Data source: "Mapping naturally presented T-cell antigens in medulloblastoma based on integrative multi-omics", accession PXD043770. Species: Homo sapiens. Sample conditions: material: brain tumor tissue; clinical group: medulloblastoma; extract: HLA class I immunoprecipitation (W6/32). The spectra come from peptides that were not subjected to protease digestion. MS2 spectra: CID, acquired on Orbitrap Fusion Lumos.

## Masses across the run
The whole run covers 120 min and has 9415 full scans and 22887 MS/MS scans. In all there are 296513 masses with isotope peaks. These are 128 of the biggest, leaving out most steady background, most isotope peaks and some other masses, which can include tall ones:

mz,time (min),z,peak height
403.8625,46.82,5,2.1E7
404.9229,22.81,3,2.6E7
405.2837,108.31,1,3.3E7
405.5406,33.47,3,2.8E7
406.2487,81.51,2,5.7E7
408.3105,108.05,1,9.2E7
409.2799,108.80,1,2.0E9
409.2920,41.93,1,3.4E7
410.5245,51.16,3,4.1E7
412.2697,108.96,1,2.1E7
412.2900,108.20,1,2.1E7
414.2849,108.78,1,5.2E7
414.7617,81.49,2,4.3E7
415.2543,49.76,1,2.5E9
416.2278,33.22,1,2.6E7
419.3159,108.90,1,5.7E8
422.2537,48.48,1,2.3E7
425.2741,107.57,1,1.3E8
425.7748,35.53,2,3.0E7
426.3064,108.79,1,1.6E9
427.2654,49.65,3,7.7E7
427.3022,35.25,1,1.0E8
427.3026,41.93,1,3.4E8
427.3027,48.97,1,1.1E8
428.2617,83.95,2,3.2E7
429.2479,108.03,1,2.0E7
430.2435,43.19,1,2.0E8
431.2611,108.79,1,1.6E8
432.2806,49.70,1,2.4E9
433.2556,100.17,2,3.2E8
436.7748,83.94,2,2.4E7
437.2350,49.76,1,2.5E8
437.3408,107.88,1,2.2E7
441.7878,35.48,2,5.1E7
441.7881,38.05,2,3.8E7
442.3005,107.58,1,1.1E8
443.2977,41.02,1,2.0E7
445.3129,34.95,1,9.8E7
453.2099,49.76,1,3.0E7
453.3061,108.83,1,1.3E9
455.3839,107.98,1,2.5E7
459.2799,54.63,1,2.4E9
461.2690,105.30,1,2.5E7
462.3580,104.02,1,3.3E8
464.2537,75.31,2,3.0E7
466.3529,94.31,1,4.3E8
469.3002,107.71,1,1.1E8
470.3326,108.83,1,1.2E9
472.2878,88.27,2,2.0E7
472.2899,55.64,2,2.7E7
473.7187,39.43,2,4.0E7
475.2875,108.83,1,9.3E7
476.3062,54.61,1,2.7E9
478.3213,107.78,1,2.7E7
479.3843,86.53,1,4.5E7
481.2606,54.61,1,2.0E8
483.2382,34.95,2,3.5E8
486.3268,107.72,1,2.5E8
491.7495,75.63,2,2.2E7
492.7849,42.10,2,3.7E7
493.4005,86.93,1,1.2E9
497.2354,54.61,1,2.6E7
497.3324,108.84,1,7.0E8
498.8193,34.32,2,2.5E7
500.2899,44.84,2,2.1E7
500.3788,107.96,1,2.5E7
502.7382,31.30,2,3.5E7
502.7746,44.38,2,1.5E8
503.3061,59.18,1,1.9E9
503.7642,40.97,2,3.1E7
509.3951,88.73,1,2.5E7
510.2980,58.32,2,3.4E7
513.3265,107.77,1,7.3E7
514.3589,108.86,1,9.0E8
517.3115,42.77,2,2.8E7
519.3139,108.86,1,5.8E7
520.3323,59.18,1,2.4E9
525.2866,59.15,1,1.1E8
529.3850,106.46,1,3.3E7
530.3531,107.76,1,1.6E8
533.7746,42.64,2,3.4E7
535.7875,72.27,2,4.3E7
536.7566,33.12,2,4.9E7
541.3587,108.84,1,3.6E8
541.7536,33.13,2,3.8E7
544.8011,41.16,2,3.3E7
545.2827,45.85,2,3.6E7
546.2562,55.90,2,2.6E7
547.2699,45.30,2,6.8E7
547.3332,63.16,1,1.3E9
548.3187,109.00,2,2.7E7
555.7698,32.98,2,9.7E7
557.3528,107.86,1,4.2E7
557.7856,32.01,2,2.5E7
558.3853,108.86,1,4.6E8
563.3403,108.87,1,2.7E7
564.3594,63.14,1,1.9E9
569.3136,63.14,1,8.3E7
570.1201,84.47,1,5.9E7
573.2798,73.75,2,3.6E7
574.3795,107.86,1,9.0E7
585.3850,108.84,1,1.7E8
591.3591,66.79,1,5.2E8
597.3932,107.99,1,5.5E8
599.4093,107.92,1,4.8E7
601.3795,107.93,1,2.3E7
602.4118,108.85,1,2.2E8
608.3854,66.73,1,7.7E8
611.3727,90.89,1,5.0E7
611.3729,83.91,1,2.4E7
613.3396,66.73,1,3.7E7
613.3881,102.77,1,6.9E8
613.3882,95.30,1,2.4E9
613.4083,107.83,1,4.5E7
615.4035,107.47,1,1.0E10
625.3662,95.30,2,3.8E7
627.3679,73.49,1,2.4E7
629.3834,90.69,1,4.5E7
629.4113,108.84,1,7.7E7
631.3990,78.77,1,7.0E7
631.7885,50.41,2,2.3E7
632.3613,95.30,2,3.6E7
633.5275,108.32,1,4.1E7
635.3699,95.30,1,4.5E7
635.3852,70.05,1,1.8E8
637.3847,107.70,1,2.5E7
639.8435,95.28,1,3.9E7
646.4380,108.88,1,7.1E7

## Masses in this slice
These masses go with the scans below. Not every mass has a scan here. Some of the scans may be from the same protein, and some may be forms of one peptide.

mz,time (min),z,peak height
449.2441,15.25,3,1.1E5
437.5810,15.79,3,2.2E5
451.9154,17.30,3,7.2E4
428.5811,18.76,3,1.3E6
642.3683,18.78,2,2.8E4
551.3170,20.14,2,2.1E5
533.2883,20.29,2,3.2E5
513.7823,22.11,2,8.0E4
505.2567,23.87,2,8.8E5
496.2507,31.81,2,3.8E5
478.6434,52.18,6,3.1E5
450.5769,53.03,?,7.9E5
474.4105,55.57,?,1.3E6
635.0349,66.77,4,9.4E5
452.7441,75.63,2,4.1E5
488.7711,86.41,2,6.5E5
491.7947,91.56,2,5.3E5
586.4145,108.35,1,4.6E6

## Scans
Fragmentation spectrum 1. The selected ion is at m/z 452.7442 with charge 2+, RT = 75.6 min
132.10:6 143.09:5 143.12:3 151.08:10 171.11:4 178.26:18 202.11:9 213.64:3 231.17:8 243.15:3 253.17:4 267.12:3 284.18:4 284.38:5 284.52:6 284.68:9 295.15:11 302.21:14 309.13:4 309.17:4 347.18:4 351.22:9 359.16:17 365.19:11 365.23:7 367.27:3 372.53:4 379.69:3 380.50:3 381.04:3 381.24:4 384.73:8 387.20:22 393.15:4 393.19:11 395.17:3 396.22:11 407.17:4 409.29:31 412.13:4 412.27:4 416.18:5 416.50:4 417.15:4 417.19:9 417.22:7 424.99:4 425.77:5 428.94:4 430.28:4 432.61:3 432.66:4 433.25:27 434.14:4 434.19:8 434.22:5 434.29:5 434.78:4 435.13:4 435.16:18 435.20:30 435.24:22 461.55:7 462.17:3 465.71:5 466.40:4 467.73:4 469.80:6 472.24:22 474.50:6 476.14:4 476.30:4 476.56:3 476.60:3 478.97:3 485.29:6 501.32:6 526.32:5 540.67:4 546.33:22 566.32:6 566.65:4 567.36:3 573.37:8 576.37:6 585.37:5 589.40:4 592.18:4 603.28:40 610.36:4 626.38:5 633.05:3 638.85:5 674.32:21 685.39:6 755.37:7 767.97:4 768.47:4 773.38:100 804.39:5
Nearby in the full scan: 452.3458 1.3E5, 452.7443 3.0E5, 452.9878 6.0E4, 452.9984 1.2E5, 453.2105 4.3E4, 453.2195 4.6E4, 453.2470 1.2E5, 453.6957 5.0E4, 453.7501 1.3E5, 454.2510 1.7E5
Rank 1: SAAEIMAVL (prob. 0.99)
From: Transketolase (TKT, P29401)
Identified fragments:
ion	m/z
y1	132.10
y2	231.17
y3	302.21
y4	433.25
y5	546.33
b4	359.16
b5	472.24
b6	603.28
b7	674.32
b8	773.38
b8-H2O	755.37

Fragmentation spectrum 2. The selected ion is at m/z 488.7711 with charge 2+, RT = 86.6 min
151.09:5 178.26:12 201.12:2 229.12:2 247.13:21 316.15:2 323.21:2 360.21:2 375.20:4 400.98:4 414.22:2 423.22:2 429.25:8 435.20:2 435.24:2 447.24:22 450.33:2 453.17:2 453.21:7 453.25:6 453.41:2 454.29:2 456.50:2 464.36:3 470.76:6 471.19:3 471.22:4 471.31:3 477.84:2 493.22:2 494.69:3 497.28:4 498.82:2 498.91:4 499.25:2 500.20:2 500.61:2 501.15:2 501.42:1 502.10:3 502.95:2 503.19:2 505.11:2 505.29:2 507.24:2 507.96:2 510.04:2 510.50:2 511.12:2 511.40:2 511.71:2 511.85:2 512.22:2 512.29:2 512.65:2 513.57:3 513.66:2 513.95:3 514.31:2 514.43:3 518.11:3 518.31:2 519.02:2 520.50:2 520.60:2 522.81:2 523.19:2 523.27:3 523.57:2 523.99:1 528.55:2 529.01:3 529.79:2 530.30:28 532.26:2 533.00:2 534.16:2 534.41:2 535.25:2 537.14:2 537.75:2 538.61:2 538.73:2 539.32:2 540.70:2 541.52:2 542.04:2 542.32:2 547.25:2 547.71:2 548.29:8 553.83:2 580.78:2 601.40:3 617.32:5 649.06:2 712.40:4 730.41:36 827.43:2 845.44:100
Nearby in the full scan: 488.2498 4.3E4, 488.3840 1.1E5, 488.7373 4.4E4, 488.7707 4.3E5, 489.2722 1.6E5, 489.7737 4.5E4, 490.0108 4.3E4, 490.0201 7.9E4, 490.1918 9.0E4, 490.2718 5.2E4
Rank 1: FPALTSLDL (prob. 0.98)
From: Monocyte differentiation antigen CD14 (CD14, P08571)
Identified fragments:
ion	m/z
y2	247.13
y3	360.21
y4	447.24
y5	548.29
b4	429.25
b5	530.30
b6	617.32
b7	730.41
b8	845.44
y2-H2O	229.12
b5-H2O	512.29
b7-H2O	712.40
b8-H2O	827.43
int SL	201.12
int SLD	316.15

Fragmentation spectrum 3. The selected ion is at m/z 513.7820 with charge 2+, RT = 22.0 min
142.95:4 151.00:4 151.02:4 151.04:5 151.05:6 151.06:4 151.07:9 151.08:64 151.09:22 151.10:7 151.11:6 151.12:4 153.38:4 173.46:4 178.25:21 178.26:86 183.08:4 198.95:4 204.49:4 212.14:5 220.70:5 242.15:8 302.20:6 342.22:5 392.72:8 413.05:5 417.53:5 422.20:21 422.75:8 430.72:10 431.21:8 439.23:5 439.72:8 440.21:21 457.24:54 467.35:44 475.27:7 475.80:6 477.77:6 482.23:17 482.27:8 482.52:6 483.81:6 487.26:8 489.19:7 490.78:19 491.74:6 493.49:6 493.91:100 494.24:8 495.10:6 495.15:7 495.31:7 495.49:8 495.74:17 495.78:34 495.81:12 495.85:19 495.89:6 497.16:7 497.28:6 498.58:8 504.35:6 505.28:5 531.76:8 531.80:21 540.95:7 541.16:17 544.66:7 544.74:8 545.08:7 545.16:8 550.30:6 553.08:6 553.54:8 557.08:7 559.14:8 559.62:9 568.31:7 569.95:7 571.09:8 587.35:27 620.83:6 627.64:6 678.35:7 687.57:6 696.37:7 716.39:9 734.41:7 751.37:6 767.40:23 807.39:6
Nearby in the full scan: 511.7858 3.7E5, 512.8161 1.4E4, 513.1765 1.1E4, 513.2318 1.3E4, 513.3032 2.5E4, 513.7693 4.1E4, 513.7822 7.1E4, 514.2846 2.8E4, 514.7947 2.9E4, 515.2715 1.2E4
Rank 1: [Gln->pyro-Glu]-QAKEKQAQL (prob. 0.90)
From: Nuclear mitotic apparatus protein 1 (NUMA1, Q14980)
Identified fragments:
ion	m/z
y5	587.35
y6	716.39
y7^2	422.75
b2	183.08
b4	440.21
b5	568.31
b6	696.37
b7	767.40
y2-H2O	242.15
b4-H2O	422.20
b5-H2O	550.30
b6-H2O	678.35
b8-H2O^2	439.23
b8-NH3^2	439.72

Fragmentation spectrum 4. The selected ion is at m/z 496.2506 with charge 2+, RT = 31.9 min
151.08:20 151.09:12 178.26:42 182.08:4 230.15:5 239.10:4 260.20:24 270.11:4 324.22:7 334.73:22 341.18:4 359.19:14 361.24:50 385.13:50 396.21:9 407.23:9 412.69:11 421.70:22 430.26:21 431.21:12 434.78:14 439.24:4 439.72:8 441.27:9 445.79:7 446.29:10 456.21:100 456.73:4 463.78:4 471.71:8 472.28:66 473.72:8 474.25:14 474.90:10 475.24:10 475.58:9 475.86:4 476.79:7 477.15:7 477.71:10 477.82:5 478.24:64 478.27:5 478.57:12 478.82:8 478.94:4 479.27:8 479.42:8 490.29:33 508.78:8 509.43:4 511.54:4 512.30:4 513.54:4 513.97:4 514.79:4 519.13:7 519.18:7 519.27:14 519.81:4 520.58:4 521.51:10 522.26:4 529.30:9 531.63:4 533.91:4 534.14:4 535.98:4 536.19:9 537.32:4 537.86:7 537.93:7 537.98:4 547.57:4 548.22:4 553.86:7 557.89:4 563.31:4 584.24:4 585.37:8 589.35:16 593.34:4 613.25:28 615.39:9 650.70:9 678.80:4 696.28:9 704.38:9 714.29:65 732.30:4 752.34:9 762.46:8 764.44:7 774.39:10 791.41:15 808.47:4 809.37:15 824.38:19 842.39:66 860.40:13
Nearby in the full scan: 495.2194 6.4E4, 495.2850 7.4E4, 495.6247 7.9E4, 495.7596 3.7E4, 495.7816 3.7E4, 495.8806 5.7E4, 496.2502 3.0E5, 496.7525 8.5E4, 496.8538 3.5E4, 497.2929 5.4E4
Rank 1: EASDVETKL (prob. 0.99)
From: Nesprin-2 (SYNE2, Q8WXH0)
Identified fragments:
ion	m/z
y2	260.20
y3	361.24
y4	490.29
y5	589.35
y6	704.38
y7	791.41
y7^2	396.21
b7	732.30
b8	860.40
y4-H2O	472.28
y7-NH3	774.39
b3-H2O	270.11
b4-H2O	385.13
b6-H2O	613.25
b7-H2O	714.29
b8-H2O	842.39
b8-H2O^2	421.70
int ETK-H2O	341.18
int ETK	359.19

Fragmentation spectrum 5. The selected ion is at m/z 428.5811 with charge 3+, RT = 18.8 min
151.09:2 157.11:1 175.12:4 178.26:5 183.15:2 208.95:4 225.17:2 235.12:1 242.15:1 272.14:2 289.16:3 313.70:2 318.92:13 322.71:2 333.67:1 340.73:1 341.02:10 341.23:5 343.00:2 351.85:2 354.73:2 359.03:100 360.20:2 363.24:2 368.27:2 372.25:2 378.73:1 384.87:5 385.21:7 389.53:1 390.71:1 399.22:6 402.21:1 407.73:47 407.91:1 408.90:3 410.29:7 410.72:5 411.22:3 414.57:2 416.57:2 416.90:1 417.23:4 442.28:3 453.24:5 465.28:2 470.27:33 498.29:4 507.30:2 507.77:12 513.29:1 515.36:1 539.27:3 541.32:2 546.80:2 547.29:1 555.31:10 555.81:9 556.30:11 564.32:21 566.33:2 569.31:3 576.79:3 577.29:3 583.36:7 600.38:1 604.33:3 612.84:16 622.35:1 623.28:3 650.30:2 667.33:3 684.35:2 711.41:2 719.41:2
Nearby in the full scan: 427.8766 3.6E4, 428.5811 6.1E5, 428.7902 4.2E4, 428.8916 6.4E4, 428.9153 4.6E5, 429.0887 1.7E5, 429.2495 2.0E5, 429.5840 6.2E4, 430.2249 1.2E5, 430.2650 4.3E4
Rank 1: RIAELQQRNR (prob. 0.99)
From: Nuclear mitotic apparatus protein 1 (NUMA1, Q14980)
Identified fragments:
ion	m/z
y1	175.12
y2	289.16
y6^2	407.73
y8^2	507.77
y9^2	564.32
b3	341.23
b4	470.27
b5	583.36
b6	711.41
b8^2	498.29
b9^2	555.31
y1-H2O	157.11
y2-NH3	272.14
y4-NH3	556.30
y5-NH3	684.35
y6-NH3^2	399.22
y9-NH3^2	555.81
b4-NH3	453.24
b5-NH3	566.33
b9-NH3^2	546.80
a4	442.28
int LQ	242.15

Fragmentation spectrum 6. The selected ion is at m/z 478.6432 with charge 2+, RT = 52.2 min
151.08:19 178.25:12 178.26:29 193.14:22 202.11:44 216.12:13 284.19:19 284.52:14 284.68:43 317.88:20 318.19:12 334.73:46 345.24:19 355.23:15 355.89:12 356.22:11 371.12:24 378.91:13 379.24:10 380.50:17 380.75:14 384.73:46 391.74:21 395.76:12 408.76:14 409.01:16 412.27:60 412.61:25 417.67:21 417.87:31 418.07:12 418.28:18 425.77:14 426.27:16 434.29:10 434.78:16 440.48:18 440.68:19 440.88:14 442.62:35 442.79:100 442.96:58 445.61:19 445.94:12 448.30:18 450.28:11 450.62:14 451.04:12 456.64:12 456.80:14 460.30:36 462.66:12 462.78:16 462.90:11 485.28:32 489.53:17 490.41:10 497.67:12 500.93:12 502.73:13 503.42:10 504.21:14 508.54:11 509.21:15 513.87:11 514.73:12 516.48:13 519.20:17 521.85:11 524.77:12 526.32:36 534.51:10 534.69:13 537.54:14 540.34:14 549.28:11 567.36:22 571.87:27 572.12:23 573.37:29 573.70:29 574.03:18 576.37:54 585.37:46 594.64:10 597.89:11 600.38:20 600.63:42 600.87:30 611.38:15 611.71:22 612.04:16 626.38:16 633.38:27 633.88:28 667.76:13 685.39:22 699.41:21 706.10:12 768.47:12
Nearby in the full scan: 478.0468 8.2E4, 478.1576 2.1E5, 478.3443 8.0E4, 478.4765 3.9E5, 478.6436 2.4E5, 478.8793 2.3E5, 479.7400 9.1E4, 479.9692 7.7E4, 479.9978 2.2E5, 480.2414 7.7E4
Rank 1: no confident match

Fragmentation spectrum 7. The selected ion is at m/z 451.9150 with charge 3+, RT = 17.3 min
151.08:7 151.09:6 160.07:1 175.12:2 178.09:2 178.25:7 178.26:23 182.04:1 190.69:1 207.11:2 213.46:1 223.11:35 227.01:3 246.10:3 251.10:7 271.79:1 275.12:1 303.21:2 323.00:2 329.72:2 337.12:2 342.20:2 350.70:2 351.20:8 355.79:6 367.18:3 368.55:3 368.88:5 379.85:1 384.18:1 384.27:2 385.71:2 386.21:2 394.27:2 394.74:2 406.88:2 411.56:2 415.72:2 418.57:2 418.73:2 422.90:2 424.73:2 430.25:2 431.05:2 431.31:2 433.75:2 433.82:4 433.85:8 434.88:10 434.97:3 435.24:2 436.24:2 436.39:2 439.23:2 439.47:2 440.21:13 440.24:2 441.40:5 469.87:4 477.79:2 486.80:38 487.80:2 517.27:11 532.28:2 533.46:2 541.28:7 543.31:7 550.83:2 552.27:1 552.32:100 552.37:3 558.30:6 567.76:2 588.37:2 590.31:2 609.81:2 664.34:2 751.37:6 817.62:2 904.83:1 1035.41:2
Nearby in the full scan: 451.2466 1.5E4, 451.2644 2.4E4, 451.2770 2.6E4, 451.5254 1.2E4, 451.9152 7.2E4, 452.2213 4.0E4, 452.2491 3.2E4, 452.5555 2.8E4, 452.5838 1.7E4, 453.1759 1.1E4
Rank 1: SYMGKENLKKR (prob. 0.99)
From: Nesprin-2 (SYNE2, Q8WXH0)
Identified fragments:
ion	m/z
y1	175.12
y2	303.21
y3	431.31
y5^2	329.72
y8^2	486.80
y9^2	552.32
y9^3	368.55
y10^3	422.90
b2	251.10
b10^2	590.31
y8-H2O^2	477.79
y9-H2O^2	543.31
b5-H2O^2	275.12
a2	223.11

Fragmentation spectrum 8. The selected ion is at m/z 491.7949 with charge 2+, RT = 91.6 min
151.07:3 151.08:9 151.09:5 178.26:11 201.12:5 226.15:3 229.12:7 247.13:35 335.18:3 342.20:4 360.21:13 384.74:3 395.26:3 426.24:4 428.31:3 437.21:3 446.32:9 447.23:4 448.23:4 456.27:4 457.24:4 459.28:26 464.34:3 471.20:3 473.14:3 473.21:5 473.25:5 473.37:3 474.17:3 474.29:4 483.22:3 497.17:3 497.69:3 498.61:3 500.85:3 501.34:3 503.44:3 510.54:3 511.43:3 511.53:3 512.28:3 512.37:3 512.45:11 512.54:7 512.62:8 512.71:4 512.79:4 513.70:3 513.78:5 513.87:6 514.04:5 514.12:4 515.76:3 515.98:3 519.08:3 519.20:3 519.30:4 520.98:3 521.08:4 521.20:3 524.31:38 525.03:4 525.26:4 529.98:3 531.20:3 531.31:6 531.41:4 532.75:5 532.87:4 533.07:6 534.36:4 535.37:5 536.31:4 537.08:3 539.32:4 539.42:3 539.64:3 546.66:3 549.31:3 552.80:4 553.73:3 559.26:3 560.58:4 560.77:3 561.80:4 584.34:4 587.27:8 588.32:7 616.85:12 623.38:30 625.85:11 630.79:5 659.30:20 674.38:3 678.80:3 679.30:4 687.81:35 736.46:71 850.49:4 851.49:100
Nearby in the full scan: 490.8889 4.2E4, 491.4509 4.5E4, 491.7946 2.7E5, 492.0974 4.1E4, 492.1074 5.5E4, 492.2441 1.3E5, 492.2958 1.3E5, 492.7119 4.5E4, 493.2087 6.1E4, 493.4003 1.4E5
Rank 1: LPALEVLDL (prob. 0.99)
From: Ras suppressor protein 1 (RSU1, Q15404)
Identified fragments:
ion	m/z
y2	247.13
y3	360.21
y4	459.28
y5	588.32
b4	395.26
b5	524.31
b6	623.38
b7	736.46
b8	851.49
y2-H2O	229.12
y3-H2O	342.20

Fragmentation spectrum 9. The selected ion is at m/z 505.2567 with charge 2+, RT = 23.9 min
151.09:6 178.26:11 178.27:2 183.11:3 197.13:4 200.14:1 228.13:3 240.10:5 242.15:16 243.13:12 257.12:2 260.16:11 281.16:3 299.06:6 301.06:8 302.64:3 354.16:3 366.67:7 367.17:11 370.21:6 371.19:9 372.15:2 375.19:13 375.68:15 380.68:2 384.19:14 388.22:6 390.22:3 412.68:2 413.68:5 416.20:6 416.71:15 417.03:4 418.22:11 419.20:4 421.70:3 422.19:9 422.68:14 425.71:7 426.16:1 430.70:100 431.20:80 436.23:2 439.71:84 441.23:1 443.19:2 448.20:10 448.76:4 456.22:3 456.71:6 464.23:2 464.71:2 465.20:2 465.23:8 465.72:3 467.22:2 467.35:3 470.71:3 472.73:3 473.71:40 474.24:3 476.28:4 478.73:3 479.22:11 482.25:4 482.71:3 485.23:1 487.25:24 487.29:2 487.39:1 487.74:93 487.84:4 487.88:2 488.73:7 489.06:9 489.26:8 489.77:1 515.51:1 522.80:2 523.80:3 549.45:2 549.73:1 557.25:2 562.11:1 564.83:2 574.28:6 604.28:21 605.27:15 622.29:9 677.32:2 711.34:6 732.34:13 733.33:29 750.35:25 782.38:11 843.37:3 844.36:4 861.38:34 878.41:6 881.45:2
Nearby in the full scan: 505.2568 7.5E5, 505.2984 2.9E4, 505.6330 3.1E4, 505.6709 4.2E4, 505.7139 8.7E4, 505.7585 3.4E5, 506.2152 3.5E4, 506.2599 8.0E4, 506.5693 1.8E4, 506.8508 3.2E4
Rank 1: QVAHADQQL (prob. 0.99)
From: Nuclear mitotic apparatus protein 1 (NUMA1, Q14980)
Identified fragments:
ion	m/z
y2	260.16
y3	388.22
y5	574.28
y6	711.34
y7	782.38
y8	881.45
y8^2	441.23
b2	228.13
b4	436.23
b6	622.29
b7	750.35
b7^2	375.68
b8	878.41
b8^2	439.71
y2-H2O	242.15
y2-NH3	243.13
y3-H2O	370.21
y3-NH3	371.19
y4-H2O	485.23
y5-NH3	557.25
b3-H2O	281.16
b4-H2O	418.22
b5-H2O	489.26
b6-H2O	604.28
b6-NH3	605.27
b6-H2O^2	302.64
b7-H2O	732.34
b7-NH3	733.33
b7-H2O^2	366.67
b7-NH3^2	367.17
b8-NH3	861.38
b8-H2O^2	430.70
b8-NH3^2	431.20
a2	200.14
int QQ	257.12
int DQQ	372.15
int ADQQ	443.19

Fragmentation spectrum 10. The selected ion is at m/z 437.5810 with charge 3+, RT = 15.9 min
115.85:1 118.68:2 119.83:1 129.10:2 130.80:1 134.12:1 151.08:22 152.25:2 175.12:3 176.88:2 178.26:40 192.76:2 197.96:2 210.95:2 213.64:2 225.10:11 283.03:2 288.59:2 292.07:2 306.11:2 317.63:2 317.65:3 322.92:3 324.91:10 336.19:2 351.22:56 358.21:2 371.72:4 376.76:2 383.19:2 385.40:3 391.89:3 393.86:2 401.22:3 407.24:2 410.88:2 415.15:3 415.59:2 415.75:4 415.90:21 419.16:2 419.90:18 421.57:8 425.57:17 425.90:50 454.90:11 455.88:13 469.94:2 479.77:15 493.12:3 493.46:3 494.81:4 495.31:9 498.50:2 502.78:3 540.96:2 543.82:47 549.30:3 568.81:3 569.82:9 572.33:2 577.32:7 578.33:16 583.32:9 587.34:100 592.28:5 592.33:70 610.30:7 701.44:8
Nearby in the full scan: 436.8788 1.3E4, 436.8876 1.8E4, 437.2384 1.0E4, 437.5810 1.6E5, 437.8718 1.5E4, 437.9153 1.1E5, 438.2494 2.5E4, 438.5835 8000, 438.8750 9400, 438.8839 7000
Rank 1: HSKQEGLIRSR (prob. 0.99)
From: Polypeptide N-acetylgalactosaminyltransferase 18 (GALNT18, Q6P9A2)
Identified fragments:
ion	m/z
y1	175.12
y6	701.44
y6^2	351.22
y8^2	479.77
y9^2	543.82
y10^2	587.34
y10^3	391.89
b2	225.10
b5	610.30
b10^2	568.81
y3-NH3	401.22
y10-H2O^2	578.33
b5-H2O	592.28

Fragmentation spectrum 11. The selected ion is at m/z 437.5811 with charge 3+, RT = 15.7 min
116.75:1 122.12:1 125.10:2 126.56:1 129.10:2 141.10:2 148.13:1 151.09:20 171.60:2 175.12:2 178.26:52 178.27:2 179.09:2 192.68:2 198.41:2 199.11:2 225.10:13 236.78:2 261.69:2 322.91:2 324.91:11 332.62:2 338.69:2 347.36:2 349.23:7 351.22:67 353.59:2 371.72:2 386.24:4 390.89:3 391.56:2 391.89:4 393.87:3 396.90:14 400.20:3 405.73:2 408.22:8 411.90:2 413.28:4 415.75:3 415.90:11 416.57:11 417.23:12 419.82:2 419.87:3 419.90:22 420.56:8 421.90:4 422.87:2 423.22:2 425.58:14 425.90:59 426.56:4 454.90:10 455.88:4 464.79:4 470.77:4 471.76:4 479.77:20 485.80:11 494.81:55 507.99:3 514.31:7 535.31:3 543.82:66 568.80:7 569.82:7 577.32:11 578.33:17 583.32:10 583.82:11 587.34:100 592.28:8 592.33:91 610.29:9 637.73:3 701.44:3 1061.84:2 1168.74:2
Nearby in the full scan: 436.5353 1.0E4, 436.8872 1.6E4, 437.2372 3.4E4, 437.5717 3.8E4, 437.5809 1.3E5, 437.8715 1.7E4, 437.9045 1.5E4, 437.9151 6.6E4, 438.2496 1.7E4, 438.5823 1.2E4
The same precursor as scan 10 and at about the same time. Shared peaks include scan 10's b10^2, y1, y6, y6^2, y8^2, y9^2, y10^2 and y10^3.
Rank 1: HSKQEGLIRSR (prob. 0.99)
From: Polypeptide N-acetylgalactosaminyltransferase 18 (GALNT18, Q6P9A2)
Identified fragments:
ion	m/z
y1	175.12
y6	701.44
y6^2	351.22
y7^2	415.75
y8^2	479.77
y9^2	543.82
y10^2	587.34
y10^3	391.89
b2	225.10
b5	610.29
b10^2	568.80
y4-NH3	514.31
y8-H2O^2	470.77
y9-NH3^2	535.31
y10-H2O^2	578.33
b5-H2O	592.28

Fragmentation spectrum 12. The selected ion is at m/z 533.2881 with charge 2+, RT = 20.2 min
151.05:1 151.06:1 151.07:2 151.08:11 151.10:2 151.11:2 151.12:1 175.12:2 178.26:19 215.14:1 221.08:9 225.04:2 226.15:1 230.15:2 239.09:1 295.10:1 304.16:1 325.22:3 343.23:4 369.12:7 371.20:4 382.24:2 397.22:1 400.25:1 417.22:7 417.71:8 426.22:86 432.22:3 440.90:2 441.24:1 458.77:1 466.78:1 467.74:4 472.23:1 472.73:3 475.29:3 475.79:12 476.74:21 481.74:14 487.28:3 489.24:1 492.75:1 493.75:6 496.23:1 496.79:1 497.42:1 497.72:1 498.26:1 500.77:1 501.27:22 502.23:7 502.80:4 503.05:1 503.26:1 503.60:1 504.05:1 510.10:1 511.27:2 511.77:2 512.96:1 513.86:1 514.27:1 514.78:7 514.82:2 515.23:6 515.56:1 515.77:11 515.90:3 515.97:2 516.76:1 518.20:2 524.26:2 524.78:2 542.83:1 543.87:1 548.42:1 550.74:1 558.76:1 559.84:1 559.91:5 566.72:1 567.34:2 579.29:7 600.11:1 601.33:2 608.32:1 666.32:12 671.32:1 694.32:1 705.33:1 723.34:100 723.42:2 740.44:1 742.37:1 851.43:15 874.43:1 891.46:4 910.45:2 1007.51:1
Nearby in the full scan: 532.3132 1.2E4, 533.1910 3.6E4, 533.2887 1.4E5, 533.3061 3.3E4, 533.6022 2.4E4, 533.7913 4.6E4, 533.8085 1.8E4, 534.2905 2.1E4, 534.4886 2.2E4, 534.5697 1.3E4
Rank 1: LTKGSFQER (prob. 0.99)
From: Transforming growth factor beta-1-induced transcript 1 protein (TGFB1I1, O43294)
Identified fragments:
ion	m/z
y1	175.12
y2	304.16
y3	432.22
y4	579.29
y5	666.32
y6	723.34
y7	851.43
y7^2	426.22
y8^2	476.74
b2	215.14
b3	343.23
b4	400.25
b5	487.28
b8	891.46
y6-H2O	705.33
y7-H2O^2	417.22
y7-NH3^2	417.71
y8-H2O^2	467.74
b3-H2O	325.22
b4-H2O	382.24
b8-NH3	874.43
int TK	230.15

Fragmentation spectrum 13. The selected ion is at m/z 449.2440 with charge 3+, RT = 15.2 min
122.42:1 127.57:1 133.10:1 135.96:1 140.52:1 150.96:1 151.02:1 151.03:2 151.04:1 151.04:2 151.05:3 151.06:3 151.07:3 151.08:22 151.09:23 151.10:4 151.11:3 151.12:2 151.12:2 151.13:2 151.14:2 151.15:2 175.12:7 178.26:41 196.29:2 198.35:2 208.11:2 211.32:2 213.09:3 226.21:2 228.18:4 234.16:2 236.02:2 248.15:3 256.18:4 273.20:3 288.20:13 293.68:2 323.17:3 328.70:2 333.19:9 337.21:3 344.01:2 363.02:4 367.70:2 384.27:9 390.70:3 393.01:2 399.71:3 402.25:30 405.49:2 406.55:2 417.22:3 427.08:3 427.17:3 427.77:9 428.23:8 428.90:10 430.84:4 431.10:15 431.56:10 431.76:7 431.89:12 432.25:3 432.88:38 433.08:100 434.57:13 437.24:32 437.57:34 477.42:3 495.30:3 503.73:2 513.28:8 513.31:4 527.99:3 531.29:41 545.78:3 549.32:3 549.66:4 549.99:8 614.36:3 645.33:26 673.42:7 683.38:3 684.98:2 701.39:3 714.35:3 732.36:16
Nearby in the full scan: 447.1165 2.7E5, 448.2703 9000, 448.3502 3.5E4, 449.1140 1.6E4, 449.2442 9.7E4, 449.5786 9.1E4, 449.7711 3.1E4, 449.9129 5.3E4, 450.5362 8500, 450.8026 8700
Rank 1: RVKETSNENLR (prob. 0.99)
From: Centromere protein F (CENPF, P49454)
Identified fragments:
ion	m/z
y1	175.12
y2	288.20
y3	402.25
y4	531.29
y5	645.33
y5^2	323.17
y6	732.36
y9^2	545.78
b2	256.18
b3	384.27
b4	513.31
b5	614.36
b6	701.39
y4-H2O	513.28
y6-H2O	714.35
b4-H2O	495.30
b4-H2O^2	248.15
b6-H2O	683.38
b7-NH3^2	399.71
a2	228.18

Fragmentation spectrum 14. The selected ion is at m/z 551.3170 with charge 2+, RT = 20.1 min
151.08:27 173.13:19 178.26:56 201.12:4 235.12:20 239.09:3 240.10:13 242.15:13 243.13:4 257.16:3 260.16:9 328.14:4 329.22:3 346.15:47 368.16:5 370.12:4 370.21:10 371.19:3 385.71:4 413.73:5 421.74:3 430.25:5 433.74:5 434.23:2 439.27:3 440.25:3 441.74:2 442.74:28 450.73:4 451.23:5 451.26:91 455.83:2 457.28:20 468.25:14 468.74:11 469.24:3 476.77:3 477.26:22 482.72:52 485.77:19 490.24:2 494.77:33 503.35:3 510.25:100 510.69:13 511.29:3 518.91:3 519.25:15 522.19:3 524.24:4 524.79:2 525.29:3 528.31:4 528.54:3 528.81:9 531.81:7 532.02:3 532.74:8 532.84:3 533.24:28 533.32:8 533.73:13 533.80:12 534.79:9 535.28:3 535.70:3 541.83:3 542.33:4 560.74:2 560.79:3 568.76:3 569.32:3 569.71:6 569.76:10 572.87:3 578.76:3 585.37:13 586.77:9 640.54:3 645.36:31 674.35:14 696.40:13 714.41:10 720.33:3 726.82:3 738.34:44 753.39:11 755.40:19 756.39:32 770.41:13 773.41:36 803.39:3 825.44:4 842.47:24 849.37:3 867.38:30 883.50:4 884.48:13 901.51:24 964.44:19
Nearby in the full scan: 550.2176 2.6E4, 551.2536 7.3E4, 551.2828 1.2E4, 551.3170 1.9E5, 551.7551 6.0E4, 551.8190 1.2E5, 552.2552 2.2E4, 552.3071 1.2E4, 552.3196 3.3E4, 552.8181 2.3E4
Rank 1: SLKQKEQQL (prob. 0.99)
From: Nuclear mitotic apparatus protein 1 (NUMA1, Q14980)
Identified fragments:
ion	m/z
y2	260.16
y5	645.36
y6	773.41
y7	901.51
y7^2	451.26
b2	201.12
b3	329.22
b4	457.28
b5	585.37
b6	714.41
b7	842.47
b7^2	421.74
b8^2	485.77
y2-H2O	242.15
y2-NH3	243.13
y3-H2O	370.21
y3-NH3	371.19
y6-H2O	755.40
y6-NH3	756.39
y7-H2O	883.50
y7-NH3	884.48
y7-NH3^2	442.74
b4-H2O	439.27
b4-NH3	440.25
b6-H2O	696.40
b7-NH3	825.44
b8-H2O^2	476.77
b8-NH3^2	477.26
a2	173.13

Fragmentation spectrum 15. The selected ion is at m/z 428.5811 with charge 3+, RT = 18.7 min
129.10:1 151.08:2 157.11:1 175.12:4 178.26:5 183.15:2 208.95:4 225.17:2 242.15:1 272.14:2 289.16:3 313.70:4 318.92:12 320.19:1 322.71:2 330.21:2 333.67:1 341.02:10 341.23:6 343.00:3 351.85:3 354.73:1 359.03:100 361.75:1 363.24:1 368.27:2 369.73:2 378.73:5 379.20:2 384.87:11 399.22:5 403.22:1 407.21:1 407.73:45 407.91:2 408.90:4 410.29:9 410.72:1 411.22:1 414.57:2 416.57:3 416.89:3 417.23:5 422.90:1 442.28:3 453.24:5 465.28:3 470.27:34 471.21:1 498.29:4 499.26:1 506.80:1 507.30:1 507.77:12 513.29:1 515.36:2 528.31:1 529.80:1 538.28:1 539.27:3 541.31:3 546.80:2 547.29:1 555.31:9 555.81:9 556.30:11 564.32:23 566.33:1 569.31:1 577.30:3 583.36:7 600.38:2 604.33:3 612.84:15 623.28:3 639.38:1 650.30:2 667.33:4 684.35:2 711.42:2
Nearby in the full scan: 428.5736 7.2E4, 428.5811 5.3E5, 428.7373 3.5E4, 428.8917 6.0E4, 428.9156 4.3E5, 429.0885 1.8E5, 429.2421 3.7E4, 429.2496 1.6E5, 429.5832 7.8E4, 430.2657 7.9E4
Same precursor as scan 5 and at about the same time. Shared peaks include that scan's b6, b8^2, b9^2, y1, y2, y6^2, y8^2 and y9^2.
Rank 1: RIAELQQRNR (prob. 0.99)
From: Nuclear mitotic apparatus protein 1 (NUMA1, Q14980)
Identified fragments:
ion	m/z
y1	175.12
y2	289.16
y6^2	407.73
y8^2	507.77
y9^2	564.32
b3	341.23
b4	470.27
b5	583.36
b6	711.42
b8^2	498.29
b9^2	555.31
y1-H2O	157.11
y2-NH3	272.14
y4-NH3	556.30
y5-NH3	684.35
y6-NH3^2	399.22
y8-NH3^2	499.26
y9-NH3^2	555.81
b4-NH3	453.24
b5-NH3	566.33
b9-NH3^2	546.80
a4	442.28
p-NH3^3	422.90
int LQ	242.15

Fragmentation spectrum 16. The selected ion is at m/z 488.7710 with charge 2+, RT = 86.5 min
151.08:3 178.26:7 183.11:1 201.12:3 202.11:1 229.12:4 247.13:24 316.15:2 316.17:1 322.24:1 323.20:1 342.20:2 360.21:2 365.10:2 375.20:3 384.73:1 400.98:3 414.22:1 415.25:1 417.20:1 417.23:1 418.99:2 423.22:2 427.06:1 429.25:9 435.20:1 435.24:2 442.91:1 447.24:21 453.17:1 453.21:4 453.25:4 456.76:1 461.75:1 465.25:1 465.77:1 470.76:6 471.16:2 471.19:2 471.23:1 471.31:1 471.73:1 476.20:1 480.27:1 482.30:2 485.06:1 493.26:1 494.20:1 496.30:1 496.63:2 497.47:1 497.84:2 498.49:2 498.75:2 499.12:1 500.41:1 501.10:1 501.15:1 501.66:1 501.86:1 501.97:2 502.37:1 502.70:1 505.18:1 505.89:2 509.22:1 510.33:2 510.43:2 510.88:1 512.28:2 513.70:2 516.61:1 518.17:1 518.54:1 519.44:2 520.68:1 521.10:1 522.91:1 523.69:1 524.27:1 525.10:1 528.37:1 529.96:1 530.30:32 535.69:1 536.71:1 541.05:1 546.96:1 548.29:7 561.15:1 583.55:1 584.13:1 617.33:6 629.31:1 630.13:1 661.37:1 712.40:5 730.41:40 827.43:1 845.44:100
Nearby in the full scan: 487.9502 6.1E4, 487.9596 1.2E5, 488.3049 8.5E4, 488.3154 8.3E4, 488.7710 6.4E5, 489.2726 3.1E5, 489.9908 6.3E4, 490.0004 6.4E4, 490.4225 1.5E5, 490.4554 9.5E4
Same precursor as scan 2 and at about the same time. Recurring here: scan 2's b5, b6, b7, b8, y2, y3, y4 and y5.
Rank 1: FPALTSLDL (prob. 0.98)
From: Monocyte differentiation antigen CD14 (CD14, P08571)
Identified fragments:
ion	m/z
y2	247.13
y3	360.21
y4	447.24
y5	548.29
y6	661.37
b3	316.17
b4	429.25
b5	530.30
b6	617.33
b7	730.41
b8	845.44
y2-H2O	229.12
y3-H2O	342.20
b5-H2O	512.28
b7-H2O	712.40
b8-H2O	827.43
int SL-H2O	183.11
int SL	201.12
int SLD	316.15
int LTSL	415.25
int TSLD	417.20

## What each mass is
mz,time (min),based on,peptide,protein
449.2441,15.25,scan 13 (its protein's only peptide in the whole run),RVKETSNENLR,CENPF (rests on one peptide)
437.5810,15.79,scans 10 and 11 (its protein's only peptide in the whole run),HSKQEGLIRSR,GALNT18 (rests on one peptide)
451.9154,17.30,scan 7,SYMGKENLKKR,SYNE2
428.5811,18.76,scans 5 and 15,RIAELQQRNR,NUMA1
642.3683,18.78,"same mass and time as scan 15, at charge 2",RIAELQQRNR,NUMA1
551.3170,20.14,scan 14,SLKQKEQQL,NUMA1
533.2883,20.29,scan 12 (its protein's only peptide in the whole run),LTKGSFQER,TGFB1I1 (rests on one peptide)
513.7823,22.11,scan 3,[Gln->pyro-Glu]-QAKEKQAQL,NUMA1
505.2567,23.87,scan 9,QVAHADQQL,NUMA1
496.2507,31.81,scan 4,EASDVETKL,SYNE2
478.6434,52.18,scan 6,unassigned,-
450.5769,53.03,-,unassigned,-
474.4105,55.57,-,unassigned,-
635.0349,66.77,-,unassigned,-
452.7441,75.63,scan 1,SAAEIMAVL,TKT
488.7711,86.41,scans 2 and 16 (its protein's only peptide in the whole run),FPALTSLDL,CD14 (rests on one peptide)
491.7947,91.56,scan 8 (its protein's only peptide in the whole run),LPALEVLDL,RSU1 (rests on one peptide)
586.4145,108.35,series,"likely an ethoxylated polymer, one of a series with steps of C2H4O",-

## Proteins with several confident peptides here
- Scans 3, 5, 9, 14 and 15: 4 peptides of Nuclear mitotic apparatus protein 1 (NUMA1, Q14980). These scans cover residues 527-535, 559-567, 1686-1694 and 1919-1928 of its 2115 residues.
- Scans 4 and 7: 2 peptides of Nesprin-2 (SYNE2, Q8WXH0). These scans cover residues 1563-1573 and 3222-3230 of its 6885 residues.